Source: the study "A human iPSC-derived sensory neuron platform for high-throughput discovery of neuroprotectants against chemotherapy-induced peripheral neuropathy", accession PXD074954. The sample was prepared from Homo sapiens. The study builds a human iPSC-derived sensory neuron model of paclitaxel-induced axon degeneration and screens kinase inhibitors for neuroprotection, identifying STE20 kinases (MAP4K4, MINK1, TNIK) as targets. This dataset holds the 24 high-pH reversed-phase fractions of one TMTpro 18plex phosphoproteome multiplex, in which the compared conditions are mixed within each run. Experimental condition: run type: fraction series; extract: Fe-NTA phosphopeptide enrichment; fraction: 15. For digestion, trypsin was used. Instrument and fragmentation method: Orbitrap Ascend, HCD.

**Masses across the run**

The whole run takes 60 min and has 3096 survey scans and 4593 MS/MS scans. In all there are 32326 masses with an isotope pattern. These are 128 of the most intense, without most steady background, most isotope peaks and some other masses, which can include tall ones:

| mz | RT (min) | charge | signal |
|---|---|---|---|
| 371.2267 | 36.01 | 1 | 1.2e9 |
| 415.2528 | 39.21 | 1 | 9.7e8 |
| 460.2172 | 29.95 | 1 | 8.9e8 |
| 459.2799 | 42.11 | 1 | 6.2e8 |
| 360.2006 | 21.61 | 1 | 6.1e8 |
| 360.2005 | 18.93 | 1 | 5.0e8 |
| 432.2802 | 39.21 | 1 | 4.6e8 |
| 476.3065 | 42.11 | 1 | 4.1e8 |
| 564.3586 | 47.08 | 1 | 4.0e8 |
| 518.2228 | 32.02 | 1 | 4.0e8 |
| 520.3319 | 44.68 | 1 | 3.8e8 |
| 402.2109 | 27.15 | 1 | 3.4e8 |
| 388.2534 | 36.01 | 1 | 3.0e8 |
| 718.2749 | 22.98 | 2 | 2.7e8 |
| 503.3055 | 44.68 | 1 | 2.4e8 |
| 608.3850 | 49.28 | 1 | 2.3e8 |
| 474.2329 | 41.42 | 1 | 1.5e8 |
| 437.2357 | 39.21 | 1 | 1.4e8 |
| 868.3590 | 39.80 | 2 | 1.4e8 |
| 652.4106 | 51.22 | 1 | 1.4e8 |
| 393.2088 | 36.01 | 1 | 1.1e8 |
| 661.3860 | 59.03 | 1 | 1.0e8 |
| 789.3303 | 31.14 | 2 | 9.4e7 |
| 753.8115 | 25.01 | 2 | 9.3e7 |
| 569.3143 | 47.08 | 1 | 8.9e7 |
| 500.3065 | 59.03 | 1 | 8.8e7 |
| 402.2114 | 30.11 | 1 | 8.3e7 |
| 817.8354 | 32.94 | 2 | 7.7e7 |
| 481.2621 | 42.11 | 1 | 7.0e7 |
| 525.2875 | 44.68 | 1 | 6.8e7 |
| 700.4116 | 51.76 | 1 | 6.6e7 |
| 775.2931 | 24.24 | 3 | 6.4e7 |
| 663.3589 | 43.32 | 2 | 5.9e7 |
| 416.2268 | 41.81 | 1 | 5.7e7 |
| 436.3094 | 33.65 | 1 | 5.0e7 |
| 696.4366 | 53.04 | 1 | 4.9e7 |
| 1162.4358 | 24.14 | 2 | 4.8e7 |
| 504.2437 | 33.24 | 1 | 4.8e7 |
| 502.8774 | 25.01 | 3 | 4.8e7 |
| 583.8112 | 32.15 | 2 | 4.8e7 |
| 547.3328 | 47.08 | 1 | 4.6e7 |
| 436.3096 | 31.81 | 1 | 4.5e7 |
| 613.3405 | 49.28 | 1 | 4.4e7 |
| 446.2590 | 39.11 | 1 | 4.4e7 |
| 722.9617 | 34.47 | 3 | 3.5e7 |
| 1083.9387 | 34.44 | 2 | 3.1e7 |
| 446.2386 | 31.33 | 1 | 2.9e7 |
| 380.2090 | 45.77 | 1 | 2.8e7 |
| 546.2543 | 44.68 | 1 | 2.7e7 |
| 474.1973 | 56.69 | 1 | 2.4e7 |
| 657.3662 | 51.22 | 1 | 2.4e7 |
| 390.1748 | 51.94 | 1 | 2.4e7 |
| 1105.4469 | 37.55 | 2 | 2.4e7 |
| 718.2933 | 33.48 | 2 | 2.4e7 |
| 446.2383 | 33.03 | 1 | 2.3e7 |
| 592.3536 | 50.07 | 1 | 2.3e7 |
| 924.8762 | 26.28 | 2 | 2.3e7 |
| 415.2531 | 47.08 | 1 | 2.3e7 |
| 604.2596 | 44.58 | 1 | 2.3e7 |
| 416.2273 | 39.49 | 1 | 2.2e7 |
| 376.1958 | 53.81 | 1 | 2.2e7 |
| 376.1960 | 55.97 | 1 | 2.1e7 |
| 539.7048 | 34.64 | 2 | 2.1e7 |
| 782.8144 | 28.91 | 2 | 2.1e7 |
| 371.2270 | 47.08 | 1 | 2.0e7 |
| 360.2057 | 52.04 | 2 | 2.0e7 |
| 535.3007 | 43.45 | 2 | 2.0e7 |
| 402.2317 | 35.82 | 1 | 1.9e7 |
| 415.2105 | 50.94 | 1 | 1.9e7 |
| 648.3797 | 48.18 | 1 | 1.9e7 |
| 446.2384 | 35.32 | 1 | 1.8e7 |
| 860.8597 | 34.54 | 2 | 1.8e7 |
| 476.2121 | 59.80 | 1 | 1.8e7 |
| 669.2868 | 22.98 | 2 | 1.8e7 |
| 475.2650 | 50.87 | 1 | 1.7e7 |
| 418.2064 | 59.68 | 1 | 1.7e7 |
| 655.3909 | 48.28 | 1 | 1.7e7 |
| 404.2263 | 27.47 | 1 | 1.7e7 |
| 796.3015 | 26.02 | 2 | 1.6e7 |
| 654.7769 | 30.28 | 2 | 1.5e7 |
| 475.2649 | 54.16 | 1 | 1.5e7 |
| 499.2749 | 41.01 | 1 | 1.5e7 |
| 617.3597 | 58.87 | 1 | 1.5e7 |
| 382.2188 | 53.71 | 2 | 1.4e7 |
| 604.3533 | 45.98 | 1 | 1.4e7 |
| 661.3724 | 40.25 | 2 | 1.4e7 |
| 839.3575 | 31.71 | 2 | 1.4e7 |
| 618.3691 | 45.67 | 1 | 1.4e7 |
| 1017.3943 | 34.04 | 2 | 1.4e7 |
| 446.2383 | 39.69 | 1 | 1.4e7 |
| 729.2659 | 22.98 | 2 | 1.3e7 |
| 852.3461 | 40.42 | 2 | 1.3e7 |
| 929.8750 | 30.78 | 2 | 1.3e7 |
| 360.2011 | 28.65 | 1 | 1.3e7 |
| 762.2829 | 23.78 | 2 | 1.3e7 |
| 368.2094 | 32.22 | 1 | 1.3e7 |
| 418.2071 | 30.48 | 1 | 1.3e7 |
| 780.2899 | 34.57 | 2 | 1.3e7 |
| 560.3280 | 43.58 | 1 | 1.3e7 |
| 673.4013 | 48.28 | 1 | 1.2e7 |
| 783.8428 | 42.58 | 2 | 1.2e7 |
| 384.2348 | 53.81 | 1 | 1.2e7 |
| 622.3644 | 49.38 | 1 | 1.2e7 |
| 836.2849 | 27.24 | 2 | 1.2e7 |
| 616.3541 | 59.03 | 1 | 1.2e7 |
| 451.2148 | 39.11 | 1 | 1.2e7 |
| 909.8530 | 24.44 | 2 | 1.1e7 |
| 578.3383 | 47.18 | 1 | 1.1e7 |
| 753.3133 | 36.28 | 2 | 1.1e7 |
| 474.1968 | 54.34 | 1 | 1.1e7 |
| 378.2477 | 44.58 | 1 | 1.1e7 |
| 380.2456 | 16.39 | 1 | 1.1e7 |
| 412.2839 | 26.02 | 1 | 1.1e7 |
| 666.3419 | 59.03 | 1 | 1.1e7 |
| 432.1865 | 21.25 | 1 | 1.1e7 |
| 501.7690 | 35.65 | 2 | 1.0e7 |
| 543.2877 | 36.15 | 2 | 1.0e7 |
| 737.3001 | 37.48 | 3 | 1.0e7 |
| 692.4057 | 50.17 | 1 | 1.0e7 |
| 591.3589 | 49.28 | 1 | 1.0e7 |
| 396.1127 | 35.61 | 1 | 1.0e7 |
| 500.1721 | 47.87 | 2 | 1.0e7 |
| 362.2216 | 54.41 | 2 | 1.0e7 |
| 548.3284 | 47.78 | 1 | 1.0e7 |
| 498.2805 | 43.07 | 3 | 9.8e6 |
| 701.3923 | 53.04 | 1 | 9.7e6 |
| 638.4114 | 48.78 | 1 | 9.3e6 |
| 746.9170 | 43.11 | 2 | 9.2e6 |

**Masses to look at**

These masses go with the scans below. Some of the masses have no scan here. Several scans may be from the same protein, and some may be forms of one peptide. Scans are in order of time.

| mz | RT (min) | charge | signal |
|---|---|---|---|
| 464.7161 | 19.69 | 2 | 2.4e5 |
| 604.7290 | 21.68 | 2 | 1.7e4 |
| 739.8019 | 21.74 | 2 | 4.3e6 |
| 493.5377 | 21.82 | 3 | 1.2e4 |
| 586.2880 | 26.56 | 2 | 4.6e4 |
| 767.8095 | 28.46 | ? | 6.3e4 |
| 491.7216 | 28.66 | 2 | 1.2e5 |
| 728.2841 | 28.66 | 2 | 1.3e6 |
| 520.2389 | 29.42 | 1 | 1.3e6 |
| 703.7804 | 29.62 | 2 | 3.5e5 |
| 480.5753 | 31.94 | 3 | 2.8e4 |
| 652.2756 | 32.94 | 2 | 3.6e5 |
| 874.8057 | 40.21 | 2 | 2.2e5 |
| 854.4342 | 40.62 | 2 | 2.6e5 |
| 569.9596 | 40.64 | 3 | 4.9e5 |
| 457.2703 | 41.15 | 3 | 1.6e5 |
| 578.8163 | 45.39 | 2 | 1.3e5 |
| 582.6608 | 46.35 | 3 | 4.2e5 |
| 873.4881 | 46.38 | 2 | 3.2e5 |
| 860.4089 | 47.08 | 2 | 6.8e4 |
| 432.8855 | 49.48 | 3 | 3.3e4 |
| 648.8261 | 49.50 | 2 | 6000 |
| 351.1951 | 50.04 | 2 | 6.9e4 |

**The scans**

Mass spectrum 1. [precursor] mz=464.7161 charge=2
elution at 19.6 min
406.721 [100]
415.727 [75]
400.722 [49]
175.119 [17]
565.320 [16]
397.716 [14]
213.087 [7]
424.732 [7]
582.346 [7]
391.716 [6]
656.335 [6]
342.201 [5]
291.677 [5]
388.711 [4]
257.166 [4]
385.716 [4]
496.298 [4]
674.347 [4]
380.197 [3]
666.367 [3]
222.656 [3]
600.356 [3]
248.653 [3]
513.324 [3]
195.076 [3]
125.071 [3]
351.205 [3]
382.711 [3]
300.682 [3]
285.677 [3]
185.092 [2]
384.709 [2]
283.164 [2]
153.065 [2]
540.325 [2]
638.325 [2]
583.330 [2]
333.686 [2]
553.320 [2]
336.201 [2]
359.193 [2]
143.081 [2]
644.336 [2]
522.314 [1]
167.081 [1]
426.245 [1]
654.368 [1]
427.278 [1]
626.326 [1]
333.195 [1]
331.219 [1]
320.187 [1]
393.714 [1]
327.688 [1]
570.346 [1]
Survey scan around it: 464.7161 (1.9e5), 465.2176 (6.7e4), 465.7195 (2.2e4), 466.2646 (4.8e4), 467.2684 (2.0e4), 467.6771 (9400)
Peptide: (ac)-STSS(ph)LRR
Est. probability: 0.98
Other candidates: nothing close
Marked peaks: 175.119: y1 | 331.219: y2 | 427.278: y3-NH3 | 513.324: y4-H3PO4 | 257.166: y4-H3PO4^2 | 600.356: y5-H3PO4 | 300.682: y5-H3PO4^2 | 351.205: y6-H3PO4^2 | 213.087: b2-H2O | 656.335: b6-H3PO4 | 415.727: precursor-H3PO4^2

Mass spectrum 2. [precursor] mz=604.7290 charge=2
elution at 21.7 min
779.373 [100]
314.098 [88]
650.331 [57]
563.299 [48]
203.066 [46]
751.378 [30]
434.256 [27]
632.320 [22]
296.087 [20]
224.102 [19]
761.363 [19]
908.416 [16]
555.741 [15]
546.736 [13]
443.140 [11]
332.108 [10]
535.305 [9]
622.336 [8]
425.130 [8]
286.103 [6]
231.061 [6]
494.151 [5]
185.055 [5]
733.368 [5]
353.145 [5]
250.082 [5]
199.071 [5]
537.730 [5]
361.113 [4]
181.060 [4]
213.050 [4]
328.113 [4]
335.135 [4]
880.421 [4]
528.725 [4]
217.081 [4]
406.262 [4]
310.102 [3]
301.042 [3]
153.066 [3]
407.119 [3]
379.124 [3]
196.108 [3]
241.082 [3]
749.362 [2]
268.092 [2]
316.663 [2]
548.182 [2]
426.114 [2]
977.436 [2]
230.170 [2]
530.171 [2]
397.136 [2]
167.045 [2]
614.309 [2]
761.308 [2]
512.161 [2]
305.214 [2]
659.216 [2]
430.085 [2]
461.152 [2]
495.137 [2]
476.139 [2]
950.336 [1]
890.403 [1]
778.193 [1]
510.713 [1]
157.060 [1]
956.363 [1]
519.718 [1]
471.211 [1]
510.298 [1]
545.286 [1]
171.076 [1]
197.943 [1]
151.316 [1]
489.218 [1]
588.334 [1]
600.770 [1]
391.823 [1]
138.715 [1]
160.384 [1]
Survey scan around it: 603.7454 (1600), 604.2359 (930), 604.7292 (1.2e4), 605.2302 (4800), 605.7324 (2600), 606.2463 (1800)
Peptide: (tmtpro)-EESEES(ph)D
Est. probability: 0.99
Other candidates: nothing close
Marked peaks: 301.042: y2 | 430.085: y3 | 434.256: b1 | 563.299: b2 | 650.331: b3 | 779.373: b4 | 908.416: b5 | 203.066: y2-H3PO4 | 332.108: y3-H3PO4 | 461.152: y4-H3PO4 | 548.182: y5-H3PO4 | 545.286: b2-H2O | 632.320: b3-H2O | 761.363: b4-H2O | 890.403: b5-H2O | 977.436: b6-H3PO4 | 406.262: a1 | 535.305: a2 | 622.336: a3 | 751.378: a4 | 880.421: a5 | 555.741: precursor-H3PO4^2 | 199.071: ES-H2O internal | 217.081: ES internal | 305.214: intact tag

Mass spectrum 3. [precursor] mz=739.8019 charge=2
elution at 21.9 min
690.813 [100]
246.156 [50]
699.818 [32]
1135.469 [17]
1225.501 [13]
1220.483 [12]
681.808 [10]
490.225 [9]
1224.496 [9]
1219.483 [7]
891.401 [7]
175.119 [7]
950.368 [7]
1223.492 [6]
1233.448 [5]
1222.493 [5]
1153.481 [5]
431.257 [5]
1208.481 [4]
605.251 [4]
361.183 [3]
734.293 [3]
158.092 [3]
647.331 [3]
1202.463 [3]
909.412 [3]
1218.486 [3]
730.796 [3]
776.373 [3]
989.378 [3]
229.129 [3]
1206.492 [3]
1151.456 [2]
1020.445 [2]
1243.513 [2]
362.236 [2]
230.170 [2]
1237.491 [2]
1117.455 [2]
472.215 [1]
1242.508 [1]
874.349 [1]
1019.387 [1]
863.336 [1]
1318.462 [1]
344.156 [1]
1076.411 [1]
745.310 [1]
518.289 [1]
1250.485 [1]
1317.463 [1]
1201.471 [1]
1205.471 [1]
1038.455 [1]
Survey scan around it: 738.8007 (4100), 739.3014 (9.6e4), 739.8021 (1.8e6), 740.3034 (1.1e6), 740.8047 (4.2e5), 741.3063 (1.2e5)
Peptide: (tmtpro)-GS(ph)SEEDEDAR
Est. probability: 0.99
Other candidates: nothing close
Marked peaks: 175.119: y1 | 246.156: y2 | 361.183: y3 | 490.225: y4 | 605.251: y5 | 734.293: y6 | 863.336: y7 | 950.368: y8 | 362.236: b1 | 745.310: b4 | 874.349: b5 | 989.378: b6 | 1233.448: b8 | 158.092: y1-NH3 | 229.129: y2-NH3 | 344.156: y3-NH3 | 472.215: y4-H2O | 1019.387: y9-H3PO4 | 431.257: b2-H3PO4 | 518.289: b3-H3PO4 | 647.331: b4-H3PO4 | 776.373: b5-H3PO4 | 891.401: b6-H3PO4 | 1020.445: b7-H3PO4 | 1135.469: b8-H3PO4 | 690.813: precursor-H3PO4^2 | 730.796: precursor-H2O^2

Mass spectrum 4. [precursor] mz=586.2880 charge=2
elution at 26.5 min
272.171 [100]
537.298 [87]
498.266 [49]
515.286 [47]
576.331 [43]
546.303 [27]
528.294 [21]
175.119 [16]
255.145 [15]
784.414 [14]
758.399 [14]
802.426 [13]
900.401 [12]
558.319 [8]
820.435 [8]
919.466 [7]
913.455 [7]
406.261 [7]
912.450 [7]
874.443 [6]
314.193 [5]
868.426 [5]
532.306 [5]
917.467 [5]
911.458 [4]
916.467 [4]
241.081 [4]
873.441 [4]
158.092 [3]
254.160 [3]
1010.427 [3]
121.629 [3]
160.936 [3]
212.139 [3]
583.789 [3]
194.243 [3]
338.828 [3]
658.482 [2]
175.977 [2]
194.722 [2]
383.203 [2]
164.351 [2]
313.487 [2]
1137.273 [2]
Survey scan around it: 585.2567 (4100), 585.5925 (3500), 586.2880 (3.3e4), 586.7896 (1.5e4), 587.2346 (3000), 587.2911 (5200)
Peptide: (tmtpro)-TTS(ph)PEPR
Est. probability: 0.65
Other candidates: (tmtpro)-TT(ph)SPEPR, probability 0.30
The doubt is over which residue is modified.
Marked peaks for the first candidate: 175.119: y1 | 272.171: y2 | 498.266: y4 | 406.261: b1 | 900.401: b5 | 158.092: y1-NH3 | 254.160: y2-H2O | 255.145: y2-NH3 | 383.203: y3-H2O | 576.331: b3-H3PO4 | 802.426: b5-H3PO4 | 537.298: precursor-H3PO4^2

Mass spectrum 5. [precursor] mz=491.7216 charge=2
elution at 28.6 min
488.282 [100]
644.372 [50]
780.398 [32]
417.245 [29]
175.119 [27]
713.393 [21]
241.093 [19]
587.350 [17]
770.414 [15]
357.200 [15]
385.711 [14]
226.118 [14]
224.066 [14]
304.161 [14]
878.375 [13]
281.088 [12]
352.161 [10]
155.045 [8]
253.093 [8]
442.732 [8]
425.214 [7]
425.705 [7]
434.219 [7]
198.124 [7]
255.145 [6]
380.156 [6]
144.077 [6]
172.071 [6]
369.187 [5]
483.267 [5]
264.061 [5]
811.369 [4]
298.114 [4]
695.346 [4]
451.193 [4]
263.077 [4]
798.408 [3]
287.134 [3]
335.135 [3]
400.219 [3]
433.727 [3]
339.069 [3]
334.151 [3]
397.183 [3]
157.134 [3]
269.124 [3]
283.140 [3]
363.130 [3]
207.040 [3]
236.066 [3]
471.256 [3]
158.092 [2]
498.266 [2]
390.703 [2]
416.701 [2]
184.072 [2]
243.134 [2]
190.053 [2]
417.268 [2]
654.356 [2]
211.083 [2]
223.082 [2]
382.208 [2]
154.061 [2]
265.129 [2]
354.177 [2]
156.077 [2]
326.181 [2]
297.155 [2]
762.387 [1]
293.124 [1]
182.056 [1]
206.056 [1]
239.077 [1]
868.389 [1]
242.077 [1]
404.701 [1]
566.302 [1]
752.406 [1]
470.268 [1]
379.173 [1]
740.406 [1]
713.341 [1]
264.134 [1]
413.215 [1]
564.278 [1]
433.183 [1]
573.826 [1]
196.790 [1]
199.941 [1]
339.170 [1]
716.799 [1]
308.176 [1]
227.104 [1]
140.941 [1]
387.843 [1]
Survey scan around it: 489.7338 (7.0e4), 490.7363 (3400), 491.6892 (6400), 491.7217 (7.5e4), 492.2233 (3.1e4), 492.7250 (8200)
Peptide: (ac)-RES(ph)AIER
Est. probability: 0.45
Other candidates: nothing close
Marked peaks: 175.119: y1 | 304.161: y2 | 417.245: y3 | 488.282: y4 | 158.092: y1-NH3 | 287.134: y2-NH3 | 400.219: y3-NH3 | 470.268: y4-H2O | 471.256: y4-NH3 | 397.183: b3-H3PO4 | 442.732: precursor-H3PO4^2

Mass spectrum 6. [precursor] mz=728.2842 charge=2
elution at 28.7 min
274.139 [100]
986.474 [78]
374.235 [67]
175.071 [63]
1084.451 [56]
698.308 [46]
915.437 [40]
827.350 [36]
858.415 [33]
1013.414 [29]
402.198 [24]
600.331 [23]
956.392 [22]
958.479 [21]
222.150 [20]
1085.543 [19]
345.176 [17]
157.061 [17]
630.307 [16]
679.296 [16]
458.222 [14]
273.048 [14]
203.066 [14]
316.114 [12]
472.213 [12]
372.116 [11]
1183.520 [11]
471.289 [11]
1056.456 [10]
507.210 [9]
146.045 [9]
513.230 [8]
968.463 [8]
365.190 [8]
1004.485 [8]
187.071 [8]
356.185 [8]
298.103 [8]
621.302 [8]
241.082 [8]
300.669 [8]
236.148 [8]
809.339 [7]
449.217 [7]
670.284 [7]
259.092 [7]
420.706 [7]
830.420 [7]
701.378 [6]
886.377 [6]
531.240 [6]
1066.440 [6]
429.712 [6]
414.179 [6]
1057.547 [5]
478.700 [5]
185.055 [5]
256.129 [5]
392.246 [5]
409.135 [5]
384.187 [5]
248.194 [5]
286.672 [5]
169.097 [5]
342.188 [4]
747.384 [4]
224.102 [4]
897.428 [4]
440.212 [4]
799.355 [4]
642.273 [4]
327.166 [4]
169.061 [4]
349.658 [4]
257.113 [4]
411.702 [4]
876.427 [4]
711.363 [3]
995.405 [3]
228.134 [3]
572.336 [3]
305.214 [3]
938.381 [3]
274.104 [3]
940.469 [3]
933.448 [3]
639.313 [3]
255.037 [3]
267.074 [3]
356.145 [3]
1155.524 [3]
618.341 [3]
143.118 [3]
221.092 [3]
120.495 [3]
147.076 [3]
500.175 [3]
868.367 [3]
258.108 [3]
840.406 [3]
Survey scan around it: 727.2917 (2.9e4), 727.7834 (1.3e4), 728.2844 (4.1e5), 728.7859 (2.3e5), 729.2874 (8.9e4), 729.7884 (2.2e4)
Peptide: (tmtpro)-S(ph)PEEEGAVS(ph)S
Est. probability: 0.75
Other candidates: (tmtpro)-S(ph)PEEEGAVSS(ph), probability 0.25
The doubt is over which residue is modified.
Marked peaks for the first candidate: 273.048: y2 | 372.116: y3 | 500.175: y5 | 472.213: b1 | 698.308: b3 | 827.350: b4 | 956.392: b5 | 1013.414: b6 | 1084.451: b7 | 1183.520: b8 | 175.071: y2-H3PO4 | 255.037: y2-H2O | 274.139: y3-H3PO4 | 345.176: y4-H3PO4 | 402.198: y5-H3PO4 | 531.240: y6-H3PO4 | 886.377: y9-H3PO4 | 471.289: b2-H3PO4 | 600.331: b3-H3PO4 | 809.339: b4-H2O | 858.415: b5-H3PO4 | 938.381: b5-H2O | 915.437: b6-H3PO4 | 995.405: b6-H2O | 986.474: b7-H3PO4 | 1066.440: b7-H2O | 1085.543: b8-H3PO4 | 799.355: a4 | 1056.456: a7 | 1155.524: a8 | 679.296: precursor-H3PO4^2 | 169.061: EG-H2O internal | 187.071: EG internal | 228.134: GAV internal | 241.082: EE-H2O internal | 258.108: EGA internal | 259.092: EE internal | 267.074: VS(ph) internal | 298.103: EEG-H2O internal | 316.114: EEG internal | 356.145: PEE internal | 305.214: intact tag

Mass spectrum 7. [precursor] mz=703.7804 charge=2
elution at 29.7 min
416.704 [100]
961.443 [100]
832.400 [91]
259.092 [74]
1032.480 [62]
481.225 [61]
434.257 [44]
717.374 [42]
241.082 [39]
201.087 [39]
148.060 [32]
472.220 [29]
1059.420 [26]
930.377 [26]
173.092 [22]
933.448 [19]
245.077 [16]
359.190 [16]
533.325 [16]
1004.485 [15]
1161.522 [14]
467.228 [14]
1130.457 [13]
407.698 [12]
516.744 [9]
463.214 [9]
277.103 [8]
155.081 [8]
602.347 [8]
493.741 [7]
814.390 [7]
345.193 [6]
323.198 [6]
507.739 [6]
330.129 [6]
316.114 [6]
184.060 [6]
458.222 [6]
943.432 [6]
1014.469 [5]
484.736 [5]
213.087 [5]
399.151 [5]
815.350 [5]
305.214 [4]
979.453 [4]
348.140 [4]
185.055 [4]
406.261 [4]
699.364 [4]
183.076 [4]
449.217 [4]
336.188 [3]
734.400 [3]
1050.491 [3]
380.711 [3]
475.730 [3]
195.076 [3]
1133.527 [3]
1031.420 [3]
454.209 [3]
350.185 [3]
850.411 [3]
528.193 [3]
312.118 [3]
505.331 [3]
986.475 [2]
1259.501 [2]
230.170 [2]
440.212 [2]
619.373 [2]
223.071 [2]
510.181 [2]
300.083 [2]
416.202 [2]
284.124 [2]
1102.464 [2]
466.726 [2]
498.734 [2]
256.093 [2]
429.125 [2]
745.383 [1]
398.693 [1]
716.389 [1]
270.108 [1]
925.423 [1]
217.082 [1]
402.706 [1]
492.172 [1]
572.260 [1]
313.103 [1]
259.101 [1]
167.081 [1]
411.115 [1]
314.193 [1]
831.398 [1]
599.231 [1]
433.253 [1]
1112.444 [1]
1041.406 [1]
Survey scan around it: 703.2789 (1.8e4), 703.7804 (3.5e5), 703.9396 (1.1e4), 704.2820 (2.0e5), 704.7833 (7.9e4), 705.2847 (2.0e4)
Peptide: (tmtpro)-EVS(ph)DDEAEE
Est. probability: 0.99
Other candidates: nothing close
Marked peaks: 148.060: y1 | 277.103: y2 | 348.140: y3 | 434.257: b1 | 533.325: b2 | 815.350: b4 | 930.377: b5 | 1059.420: b6 | 1130.457: b7 | 1259.501: b8 | 259.092: y2-H2O | 330.129: y3-H2O | 602.347: b3-H3PO4 | 717.374: b4-H3PO4 | 832.400: b5-H3PO4 | 961.443: b6-H3PO4 | 1041.406: b6-H2O | 1032.480: b7-H3PO4 | 1112.444: b7-H2O | 1161.522: b8-H3PO4 | 406.261: a1 | 505.331: a2 | 1031.420: a6 | 1102.464: a7 | 173.092: EA-CO internal | 183.076: EA-H2O internal | 201.087: EA internal | 217.082: DE-CO internal | 245.077: DE internal | 316.114: DEA internal | 305.214: intact tag

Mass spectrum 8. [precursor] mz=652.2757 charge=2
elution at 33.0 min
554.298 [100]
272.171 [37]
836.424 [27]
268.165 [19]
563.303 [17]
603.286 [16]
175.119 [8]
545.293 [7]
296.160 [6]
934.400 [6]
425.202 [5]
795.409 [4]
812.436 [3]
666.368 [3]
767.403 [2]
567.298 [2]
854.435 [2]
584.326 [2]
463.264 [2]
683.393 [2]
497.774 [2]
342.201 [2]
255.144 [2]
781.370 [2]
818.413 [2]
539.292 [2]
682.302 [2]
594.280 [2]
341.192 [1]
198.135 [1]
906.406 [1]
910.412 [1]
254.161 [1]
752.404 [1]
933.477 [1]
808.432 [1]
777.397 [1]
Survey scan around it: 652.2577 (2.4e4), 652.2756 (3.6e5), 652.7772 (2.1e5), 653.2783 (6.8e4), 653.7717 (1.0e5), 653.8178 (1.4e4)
Peptide: (ac)-AS(ph)LEVSRS(ph)PR
Est. probability: 0.99
Other candidates: nothing close
Marked peaks: 175.119: y1 | 272.171: y2 | 682.302: y5 | 781.370: y6 | 910.412: y7 | 254.161: y2-H2O | 255.144: y2-NH3 | 341.192: y3-H3PO4 | 584.326: y5-H3PO4 | 683.393: y6-H3PO4 | 342.201: y6-H3PO4^2 | 812.436: y7-H3PO4 | 463.264: y8-H3PO4^2 | 296.160: b3-H3PO4 | 425.202: b4-H3PO4 | 767.403: b7-H3PO4 | 934.400: b8-H3PO4 | 603.286: precursor-H3PO4^2

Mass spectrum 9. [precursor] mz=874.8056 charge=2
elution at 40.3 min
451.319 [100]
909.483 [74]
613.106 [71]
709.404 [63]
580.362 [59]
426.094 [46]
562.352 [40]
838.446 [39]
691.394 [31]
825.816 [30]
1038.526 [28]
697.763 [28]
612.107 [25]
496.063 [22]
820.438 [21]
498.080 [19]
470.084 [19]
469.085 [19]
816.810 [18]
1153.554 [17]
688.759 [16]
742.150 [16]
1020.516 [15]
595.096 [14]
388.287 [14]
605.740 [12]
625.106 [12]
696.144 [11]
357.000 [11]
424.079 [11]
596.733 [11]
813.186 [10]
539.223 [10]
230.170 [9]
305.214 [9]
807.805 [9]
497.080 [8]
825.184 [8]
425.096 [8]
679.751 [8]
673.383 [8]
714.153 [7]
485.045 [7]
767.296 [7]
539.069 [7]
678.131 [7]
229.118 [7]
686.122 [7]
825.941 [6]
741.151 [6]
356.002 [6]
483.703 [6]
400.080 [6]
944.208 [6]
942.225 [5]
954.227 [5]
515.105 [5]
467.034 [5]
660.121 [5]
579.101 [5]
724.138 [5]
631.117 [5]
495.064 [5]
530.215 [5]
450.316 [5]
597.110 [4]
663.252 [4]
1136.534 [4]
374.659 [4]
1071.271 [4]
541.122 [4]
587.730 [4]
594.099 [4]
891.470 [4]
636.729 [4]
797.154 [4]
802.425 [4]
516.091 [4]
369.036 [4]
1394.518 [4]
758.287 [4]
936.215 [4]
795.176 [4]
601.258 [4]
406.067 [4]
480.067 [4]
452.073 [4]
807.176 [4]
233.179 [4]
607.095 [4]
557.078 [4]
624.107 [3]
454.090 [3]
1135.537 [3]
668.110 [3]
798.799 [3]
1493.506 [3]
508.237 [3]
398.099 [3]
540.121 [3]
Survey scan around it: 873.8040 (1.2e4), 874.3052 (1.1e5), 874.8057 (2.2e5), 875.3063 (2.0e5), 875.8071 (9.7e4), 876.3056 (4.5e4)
Peptide: no peptide assigned

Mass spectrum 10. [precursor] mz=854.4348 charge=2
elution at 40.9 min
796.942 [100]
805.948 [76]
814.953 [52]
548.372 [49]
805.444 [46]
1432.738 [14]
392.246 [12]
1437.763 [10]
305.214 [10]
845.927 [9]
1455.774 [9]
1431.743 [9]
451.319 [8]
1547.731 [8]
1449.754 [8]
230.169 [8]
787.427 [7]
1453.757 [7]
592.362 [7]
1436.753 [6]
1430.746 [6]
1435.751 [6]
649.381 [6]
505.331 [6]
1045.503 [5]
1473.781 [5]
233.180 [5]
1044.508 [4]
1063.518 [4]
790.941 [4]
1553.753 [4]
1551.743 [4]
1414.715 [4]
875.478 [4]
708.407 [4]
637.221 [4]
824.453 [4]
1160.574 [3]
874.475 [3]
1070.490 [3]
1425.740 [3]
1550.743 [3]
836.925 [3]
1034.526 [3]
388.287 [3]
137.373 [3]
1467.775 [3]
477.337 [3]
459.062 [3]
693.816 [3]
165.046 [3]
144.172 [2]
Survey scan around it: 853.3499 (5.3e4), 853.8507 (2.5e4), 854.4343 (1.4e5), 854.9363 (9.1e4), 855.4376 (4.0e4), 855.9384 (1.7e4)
Peptide: (tmtpro)-SLSGSS(ph)PC(cam)PK(tmtpro)
Est. probability: 0.85
Other candidates: (tmtpro)-SLSGS(ph)SPC(cam)PK(tmtpro), probability 0.15
The doubt is over which residue is modified.
Marked peaks for the first candidate: 451.319: y1 | 548.372: y2 | 708.407: y3 | 805.444: y4 | 392.246: b1 | 505.331: b2 | 592.362: b3 | 649.381: b4 | 874.475: y5-H3PO4 | 477.337: a2 | 845.927: precursor-NH3^2 | 305.214: intact tag | 875.478: y5-H3PO4 M+1

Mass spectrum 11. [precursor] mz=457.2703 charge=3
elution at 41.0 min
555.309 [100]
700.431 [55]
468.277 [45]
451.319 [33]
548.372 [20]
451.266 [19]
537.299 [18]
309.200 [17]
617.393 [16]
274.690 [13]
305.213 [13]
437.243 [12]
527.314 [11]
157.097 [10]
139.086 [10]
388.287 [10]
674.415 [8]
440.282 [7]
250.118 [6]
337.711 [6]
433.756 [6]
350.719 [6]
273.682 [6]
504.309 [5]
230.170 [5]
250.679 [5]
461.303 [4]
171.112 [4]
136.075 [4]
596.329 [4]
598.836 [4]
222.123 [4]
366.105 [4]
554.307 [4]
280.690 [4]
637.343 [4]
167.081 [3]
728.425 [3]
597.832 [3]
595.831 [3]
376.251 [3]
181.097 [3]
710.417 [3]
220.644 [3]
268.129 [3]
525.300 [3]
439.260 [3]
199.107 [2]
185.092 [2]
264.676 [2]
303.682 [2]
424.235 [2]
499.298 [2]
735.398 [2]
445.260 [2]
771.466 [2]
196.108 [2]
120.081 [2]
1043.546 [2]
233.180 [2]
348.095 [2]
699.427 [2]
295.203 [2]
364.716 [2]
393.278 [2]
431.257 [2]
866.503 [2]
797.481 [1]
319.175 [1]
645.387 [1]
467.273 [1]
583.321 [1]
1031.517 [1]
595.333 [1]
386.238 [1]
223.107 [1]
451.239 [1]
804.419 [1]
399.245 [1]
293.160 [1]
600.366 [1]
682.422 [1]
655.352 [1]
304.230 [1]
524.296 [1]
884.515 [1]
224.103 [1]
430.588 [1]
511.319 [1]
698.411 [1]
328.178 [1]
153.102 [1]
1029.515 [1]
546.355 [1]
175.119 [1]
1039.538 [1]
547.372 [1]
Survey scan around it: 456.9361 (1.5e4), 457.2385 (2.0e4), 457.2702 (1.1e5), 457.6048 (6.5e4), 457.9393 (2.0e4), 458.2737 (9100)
Peptide: (tmtpro)-YSPTS(-h2o)PK(tmtpro)
Est. probability: 0.90
Other candidates: nothing close
Marked peaks: 451.319: y1 | 548.372: y2 | 274.690: y2^2 | 617.393: y3 | 309.200: y3^2 | 468.277: b1 | 555.309: b2 | 600.366: y3-NH3 | 700.431: y4-H2O | 350.719: y4-H2O^2 | 797.481: y5-H2O | 399.245: y5-H2O^2 | 884.515: y6-H2O | 537.299: b2-H2O | 735.398: b4-H2O | 804.419: b5-H2O | 440.282: a1 | 527.314: a2 | 451.266: precursor-H2O^3 | 139.086: S(-h2o)P-CO internal | 157.097: SP-CO internal | 167.081: S(-h2o)P internal | 171.112: PT-CO internal | 181.097: PT-H2O internal | 185.092: SP internal | 199.107: PT internal | 250.118: PTS(-h2o)-H2O internal | 268.129: PTS(-h2o) internal | 136.075: immonium Y | 305.213: intact tag

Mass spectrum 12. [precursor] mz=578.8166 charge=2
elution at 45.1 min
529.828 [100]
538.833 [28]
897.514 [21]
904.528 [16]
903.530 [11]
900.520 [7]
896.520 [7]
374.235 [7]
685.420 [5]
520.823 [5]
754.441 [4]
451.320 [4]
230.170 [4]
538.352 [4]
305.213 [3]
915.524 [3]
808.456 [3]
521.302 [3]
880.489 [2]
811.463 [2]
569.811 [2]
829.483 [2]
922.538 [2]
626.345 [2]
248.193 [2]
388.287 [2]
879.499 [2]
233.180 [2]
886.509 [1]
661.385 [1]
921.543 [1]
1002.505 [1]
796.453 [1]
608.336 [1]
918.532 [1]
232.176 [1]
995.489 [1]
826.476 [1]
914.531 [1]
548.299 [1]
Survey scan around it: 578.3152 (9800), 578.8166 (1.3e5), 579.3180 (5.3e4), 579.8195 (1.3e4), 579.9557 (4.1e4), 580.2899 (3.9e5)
Peptide: unassigned

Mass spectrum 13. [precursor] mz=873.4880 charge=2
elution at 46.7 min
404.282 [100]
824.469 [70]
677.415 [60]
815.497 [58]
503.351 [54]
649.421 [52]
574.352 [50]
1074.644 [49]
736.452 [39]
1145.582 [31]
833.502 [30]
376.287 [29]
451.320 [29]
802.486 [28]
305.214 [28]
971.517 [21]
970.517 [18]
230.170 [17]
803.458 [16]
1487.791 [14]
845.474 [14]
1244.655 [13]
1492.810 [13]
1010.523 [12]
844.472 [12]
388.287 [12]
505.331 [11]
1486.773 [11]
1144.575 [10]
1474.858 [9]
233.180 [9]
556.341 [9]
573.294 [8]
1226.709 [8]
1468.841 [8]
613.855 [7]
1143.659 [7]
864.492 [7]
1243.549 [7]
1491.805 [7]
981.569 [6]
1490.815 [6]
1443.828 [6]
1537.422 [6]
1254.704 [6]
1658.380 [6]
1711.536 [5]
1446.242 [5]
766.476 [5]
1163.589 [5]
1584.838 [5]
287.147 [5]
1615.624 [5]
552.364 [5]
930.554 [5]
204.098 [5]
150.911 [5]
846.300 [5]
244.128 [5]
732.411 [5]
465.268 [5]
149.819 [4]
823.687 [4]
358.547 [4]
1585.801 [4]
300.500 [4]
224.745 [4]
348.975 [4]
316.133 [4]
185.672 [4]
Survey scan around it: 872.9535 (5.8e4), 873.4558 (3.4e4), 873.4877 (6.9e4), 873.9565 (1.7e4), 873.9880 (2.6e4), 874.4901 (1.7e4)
Peptide: (tmtpro)-VTS(ph)PLQSPTK(tmtpro)
Est. probability: 0.99
Other candidates: nothing close
Marked peaks: 451.320: y1 | 552.364: y2 | 649.421: y3 | 736.452: y4 | 1074.644: y7 | 404.282: b1 | 505.331: b2 | 1010.523: b6 | 1143.659: y8-H3PO4 | 574.352: b3-H3PO4 | 376.287: a1 | 305.214: intact tag

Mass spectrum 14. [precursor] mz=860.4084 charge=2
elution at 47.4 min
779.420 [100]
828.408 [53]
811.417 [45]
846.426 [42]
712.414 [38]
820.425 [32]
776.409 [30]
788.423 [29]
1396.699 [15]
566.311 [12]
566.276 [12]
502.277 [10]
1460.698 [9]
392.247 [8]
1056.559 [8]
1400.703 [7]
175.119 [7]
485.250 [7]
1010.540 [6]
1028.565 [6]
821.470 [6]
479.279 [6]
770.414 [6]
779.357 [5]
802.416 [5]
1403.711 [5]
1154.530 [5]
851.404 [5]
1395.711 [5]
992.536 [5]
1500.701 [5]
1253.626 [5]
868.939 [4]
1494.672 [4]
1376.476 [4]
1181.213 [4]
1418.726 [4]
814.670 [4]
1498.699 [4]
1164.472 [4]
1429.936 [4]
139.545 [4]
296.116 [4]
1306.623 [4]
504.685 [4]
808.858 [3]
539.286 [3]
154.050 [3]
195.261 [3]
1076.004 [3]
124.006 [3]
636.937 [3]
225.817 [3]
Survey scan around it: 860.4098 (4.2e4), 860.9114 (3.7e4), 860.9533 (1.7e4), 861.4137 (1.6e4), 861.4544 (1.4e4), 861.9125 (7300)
Peptide: (tmtpro)-SSSPNS(ph)PLPM(ox)FR
Est. probability: 0.98
Other candidates: nothing close
Marked peaks: 175.119: y1 | 566.276: y4 | 776.409: y6 | 392.247: b1 | 479.279: b2 | 566.311: b3 | 502.277: y4-CH4SO | 712.414: y6-CH4SO | 846.426: b6-H3PO4 | 1056.559: b8-H3PO4 | 811.417: precursor-H3PO4^2 | 828.408: precursor-CH4SO^2 | 851.404: precursor-H2O^2

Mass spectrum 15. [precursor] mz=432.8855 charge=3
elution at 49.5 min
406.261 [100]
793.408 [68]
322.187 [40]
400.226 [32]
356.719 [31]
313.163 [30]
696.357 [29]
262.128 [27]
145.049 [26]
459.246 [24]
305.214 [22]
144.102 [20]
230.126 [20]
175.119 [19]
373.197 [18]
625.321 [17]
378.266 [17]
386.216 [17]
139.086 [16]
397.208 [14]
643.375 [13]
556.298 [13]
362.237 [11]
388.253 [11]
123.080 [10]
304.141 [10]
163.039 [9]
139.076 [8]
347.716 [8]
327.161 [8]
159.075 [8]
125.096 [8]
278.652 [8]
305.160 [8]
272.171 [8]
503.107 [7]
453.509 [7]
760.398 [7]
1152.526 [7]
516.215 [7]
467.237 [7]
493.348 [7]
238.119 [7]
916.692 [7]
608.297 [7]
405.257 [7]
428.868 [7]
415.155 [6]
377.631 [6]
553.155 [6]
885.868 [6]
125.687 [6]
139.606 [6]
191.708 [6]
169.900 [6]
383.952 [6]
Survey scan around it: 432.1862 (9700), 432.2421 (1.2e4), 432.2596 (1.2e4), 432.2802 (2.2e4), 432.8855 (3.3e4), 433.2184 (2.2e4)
Peptide: (tmtpro)-TPAS(ph)PHFR
Est. probability: 0.99
Other candidates: nothing close
Marked peaks: 175.119: y1 | 322.187: y2 | 459.246: y3 | 230.126: y3^2 | 556.298: y4 | 278.652: y4^2 | 406.261: b1 | 305.160: y2-NH3 | 625.321: y5-H3PO4 | 313.163: y5-H3PO4^2 | 696.357: y6-H3PO4 | 793.408: y7-H3PO4 | 397.208: y7-H3PO4^2 | 643.375: b4-H3PO4 | 378.266: a1 | 400.226: precursor-H3PO4^3 | 305.214: intact tag

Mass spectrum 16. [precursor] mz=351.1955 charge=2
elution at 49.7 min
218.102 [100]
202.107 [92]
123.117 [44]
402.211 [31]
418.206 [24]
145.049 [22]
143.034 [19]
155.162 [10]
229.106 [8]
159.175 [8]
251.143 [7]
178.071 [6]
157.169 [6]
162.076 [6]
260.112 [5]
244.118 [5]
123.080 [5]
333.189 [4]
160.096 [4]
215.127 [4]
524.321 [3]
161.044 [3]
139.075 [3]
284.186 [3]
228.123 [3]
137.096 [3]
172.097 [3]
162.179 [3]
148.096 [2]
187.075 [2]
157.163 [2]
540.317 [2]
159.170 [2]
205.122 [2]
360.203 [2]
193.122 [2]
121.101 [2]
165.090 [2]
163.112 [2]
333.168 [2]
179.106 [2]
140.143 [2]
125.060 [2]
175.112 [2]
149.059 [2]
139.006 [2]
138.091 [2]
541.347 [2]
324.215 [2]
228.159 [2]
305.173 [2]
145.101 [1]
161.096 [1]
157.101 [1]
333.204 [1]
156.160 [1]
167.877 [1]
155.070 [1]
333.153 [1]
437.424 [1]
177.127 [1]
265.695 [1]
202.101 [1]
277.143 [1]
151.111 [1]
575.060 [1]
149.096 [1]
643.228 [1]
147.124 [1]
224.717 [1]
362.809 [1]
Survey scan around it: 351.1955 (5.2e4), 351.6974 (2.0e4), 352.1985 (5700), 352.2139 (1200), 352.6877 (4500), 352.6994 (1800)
Peptide: unidentified

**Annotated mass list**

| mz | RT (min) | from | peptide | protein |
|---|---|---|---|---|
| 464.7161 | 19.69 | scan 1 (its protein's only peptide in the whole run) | (ac)-STSS(ph)LRR | EPN1 (rests on one peptide) |
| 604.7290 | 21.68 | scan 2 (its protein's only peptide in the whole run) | (tmtpro)-EESEES(ph)D | RPLP0P6 (or a close relative) (rests on one peptide) |
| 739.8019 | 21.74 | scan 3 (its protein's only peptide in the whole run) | (tmtpro)-GS(ph)SEEDEDAR | LEMD2 (rests on one peptide) |
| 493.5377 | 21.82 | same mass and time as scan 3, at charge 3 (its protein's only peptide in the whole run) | (tmtpro)-GS(ph)SEEDEDAR | LEMD2 (rests on one peptide) |
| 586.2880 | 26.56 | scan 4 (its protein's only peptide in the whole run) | (tmtpro)-TTS(ph)PEPR (site uncertain) | CHAMP1 (rests on one peptide) |
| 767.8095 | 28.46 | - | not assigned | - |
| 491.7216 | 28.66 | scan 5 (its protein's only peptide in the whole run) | (ac)-RES(ph)AIER (only a guess) | NIPBL (or a close relative), if the peptide is right (rests on one peptide) |
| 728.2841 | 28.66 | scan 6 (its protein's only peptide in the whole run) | (tmtpro)-S(ph)PEEEGAVS(ph)S (site uncertain) | SRSF2 (rests on one peptide) |
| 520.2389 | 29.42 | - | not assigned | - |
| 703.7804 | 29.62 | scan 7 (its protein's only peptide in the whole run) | (tmtpro)-EVS(ph)DDEAEE | HSP90AA1 (rests on one peptide) |
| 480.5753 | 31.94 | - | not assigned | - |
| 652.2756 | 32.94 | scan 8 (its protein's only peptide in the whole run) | (ac)-AS(ph)LEVSRS(ph)PR | DPM1 (rests on one peptide) |
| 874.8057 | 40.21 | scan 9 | not assigned | - |
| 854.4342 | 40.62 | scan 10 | (tmtpro)-SLSGSS(ph)PC(cam)PK(tmtpro) (site uncertain) | SRRM2 |
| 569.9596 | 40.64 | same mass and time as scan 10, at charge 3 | (tmtpro)-SLSGSS(ph)PC(cam)PK(tmtpro) (site uncertain) | SRRM2 |
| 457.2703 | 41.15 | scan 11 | (tmtpro)-YSPTS(-h2o)PK(tmtpro) | POLR2A |
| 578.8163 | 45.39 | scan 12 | not assigned | - |
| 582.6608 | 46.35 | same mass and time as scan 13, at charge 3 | (tmtpro)-VTS(ph)PLQSPTK(tmtpro) | PLEKHA7 |
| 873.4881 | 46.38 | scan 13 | (tmtpro)-VTS(ph)PLQSPTK(tmtpro) | PLEKHA7 |
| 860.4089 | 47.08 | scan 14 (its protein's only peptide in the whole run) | (tmtpro)-SSSPNS(ph)PLPM(ox)FR | DENND4A (rests on one peptide) |
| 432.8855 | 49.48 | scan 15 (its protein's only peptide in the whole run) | (tmtpro)-TPAS(ph)PHFR | PML (rests on one peptide) |
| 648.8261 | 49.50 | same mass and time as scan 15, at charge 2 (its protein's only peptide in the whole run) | (tmtpro)-TPAS(ph)PHFR | PML (rests on one peptide) |
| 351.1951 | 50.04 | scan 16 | not assigned | - |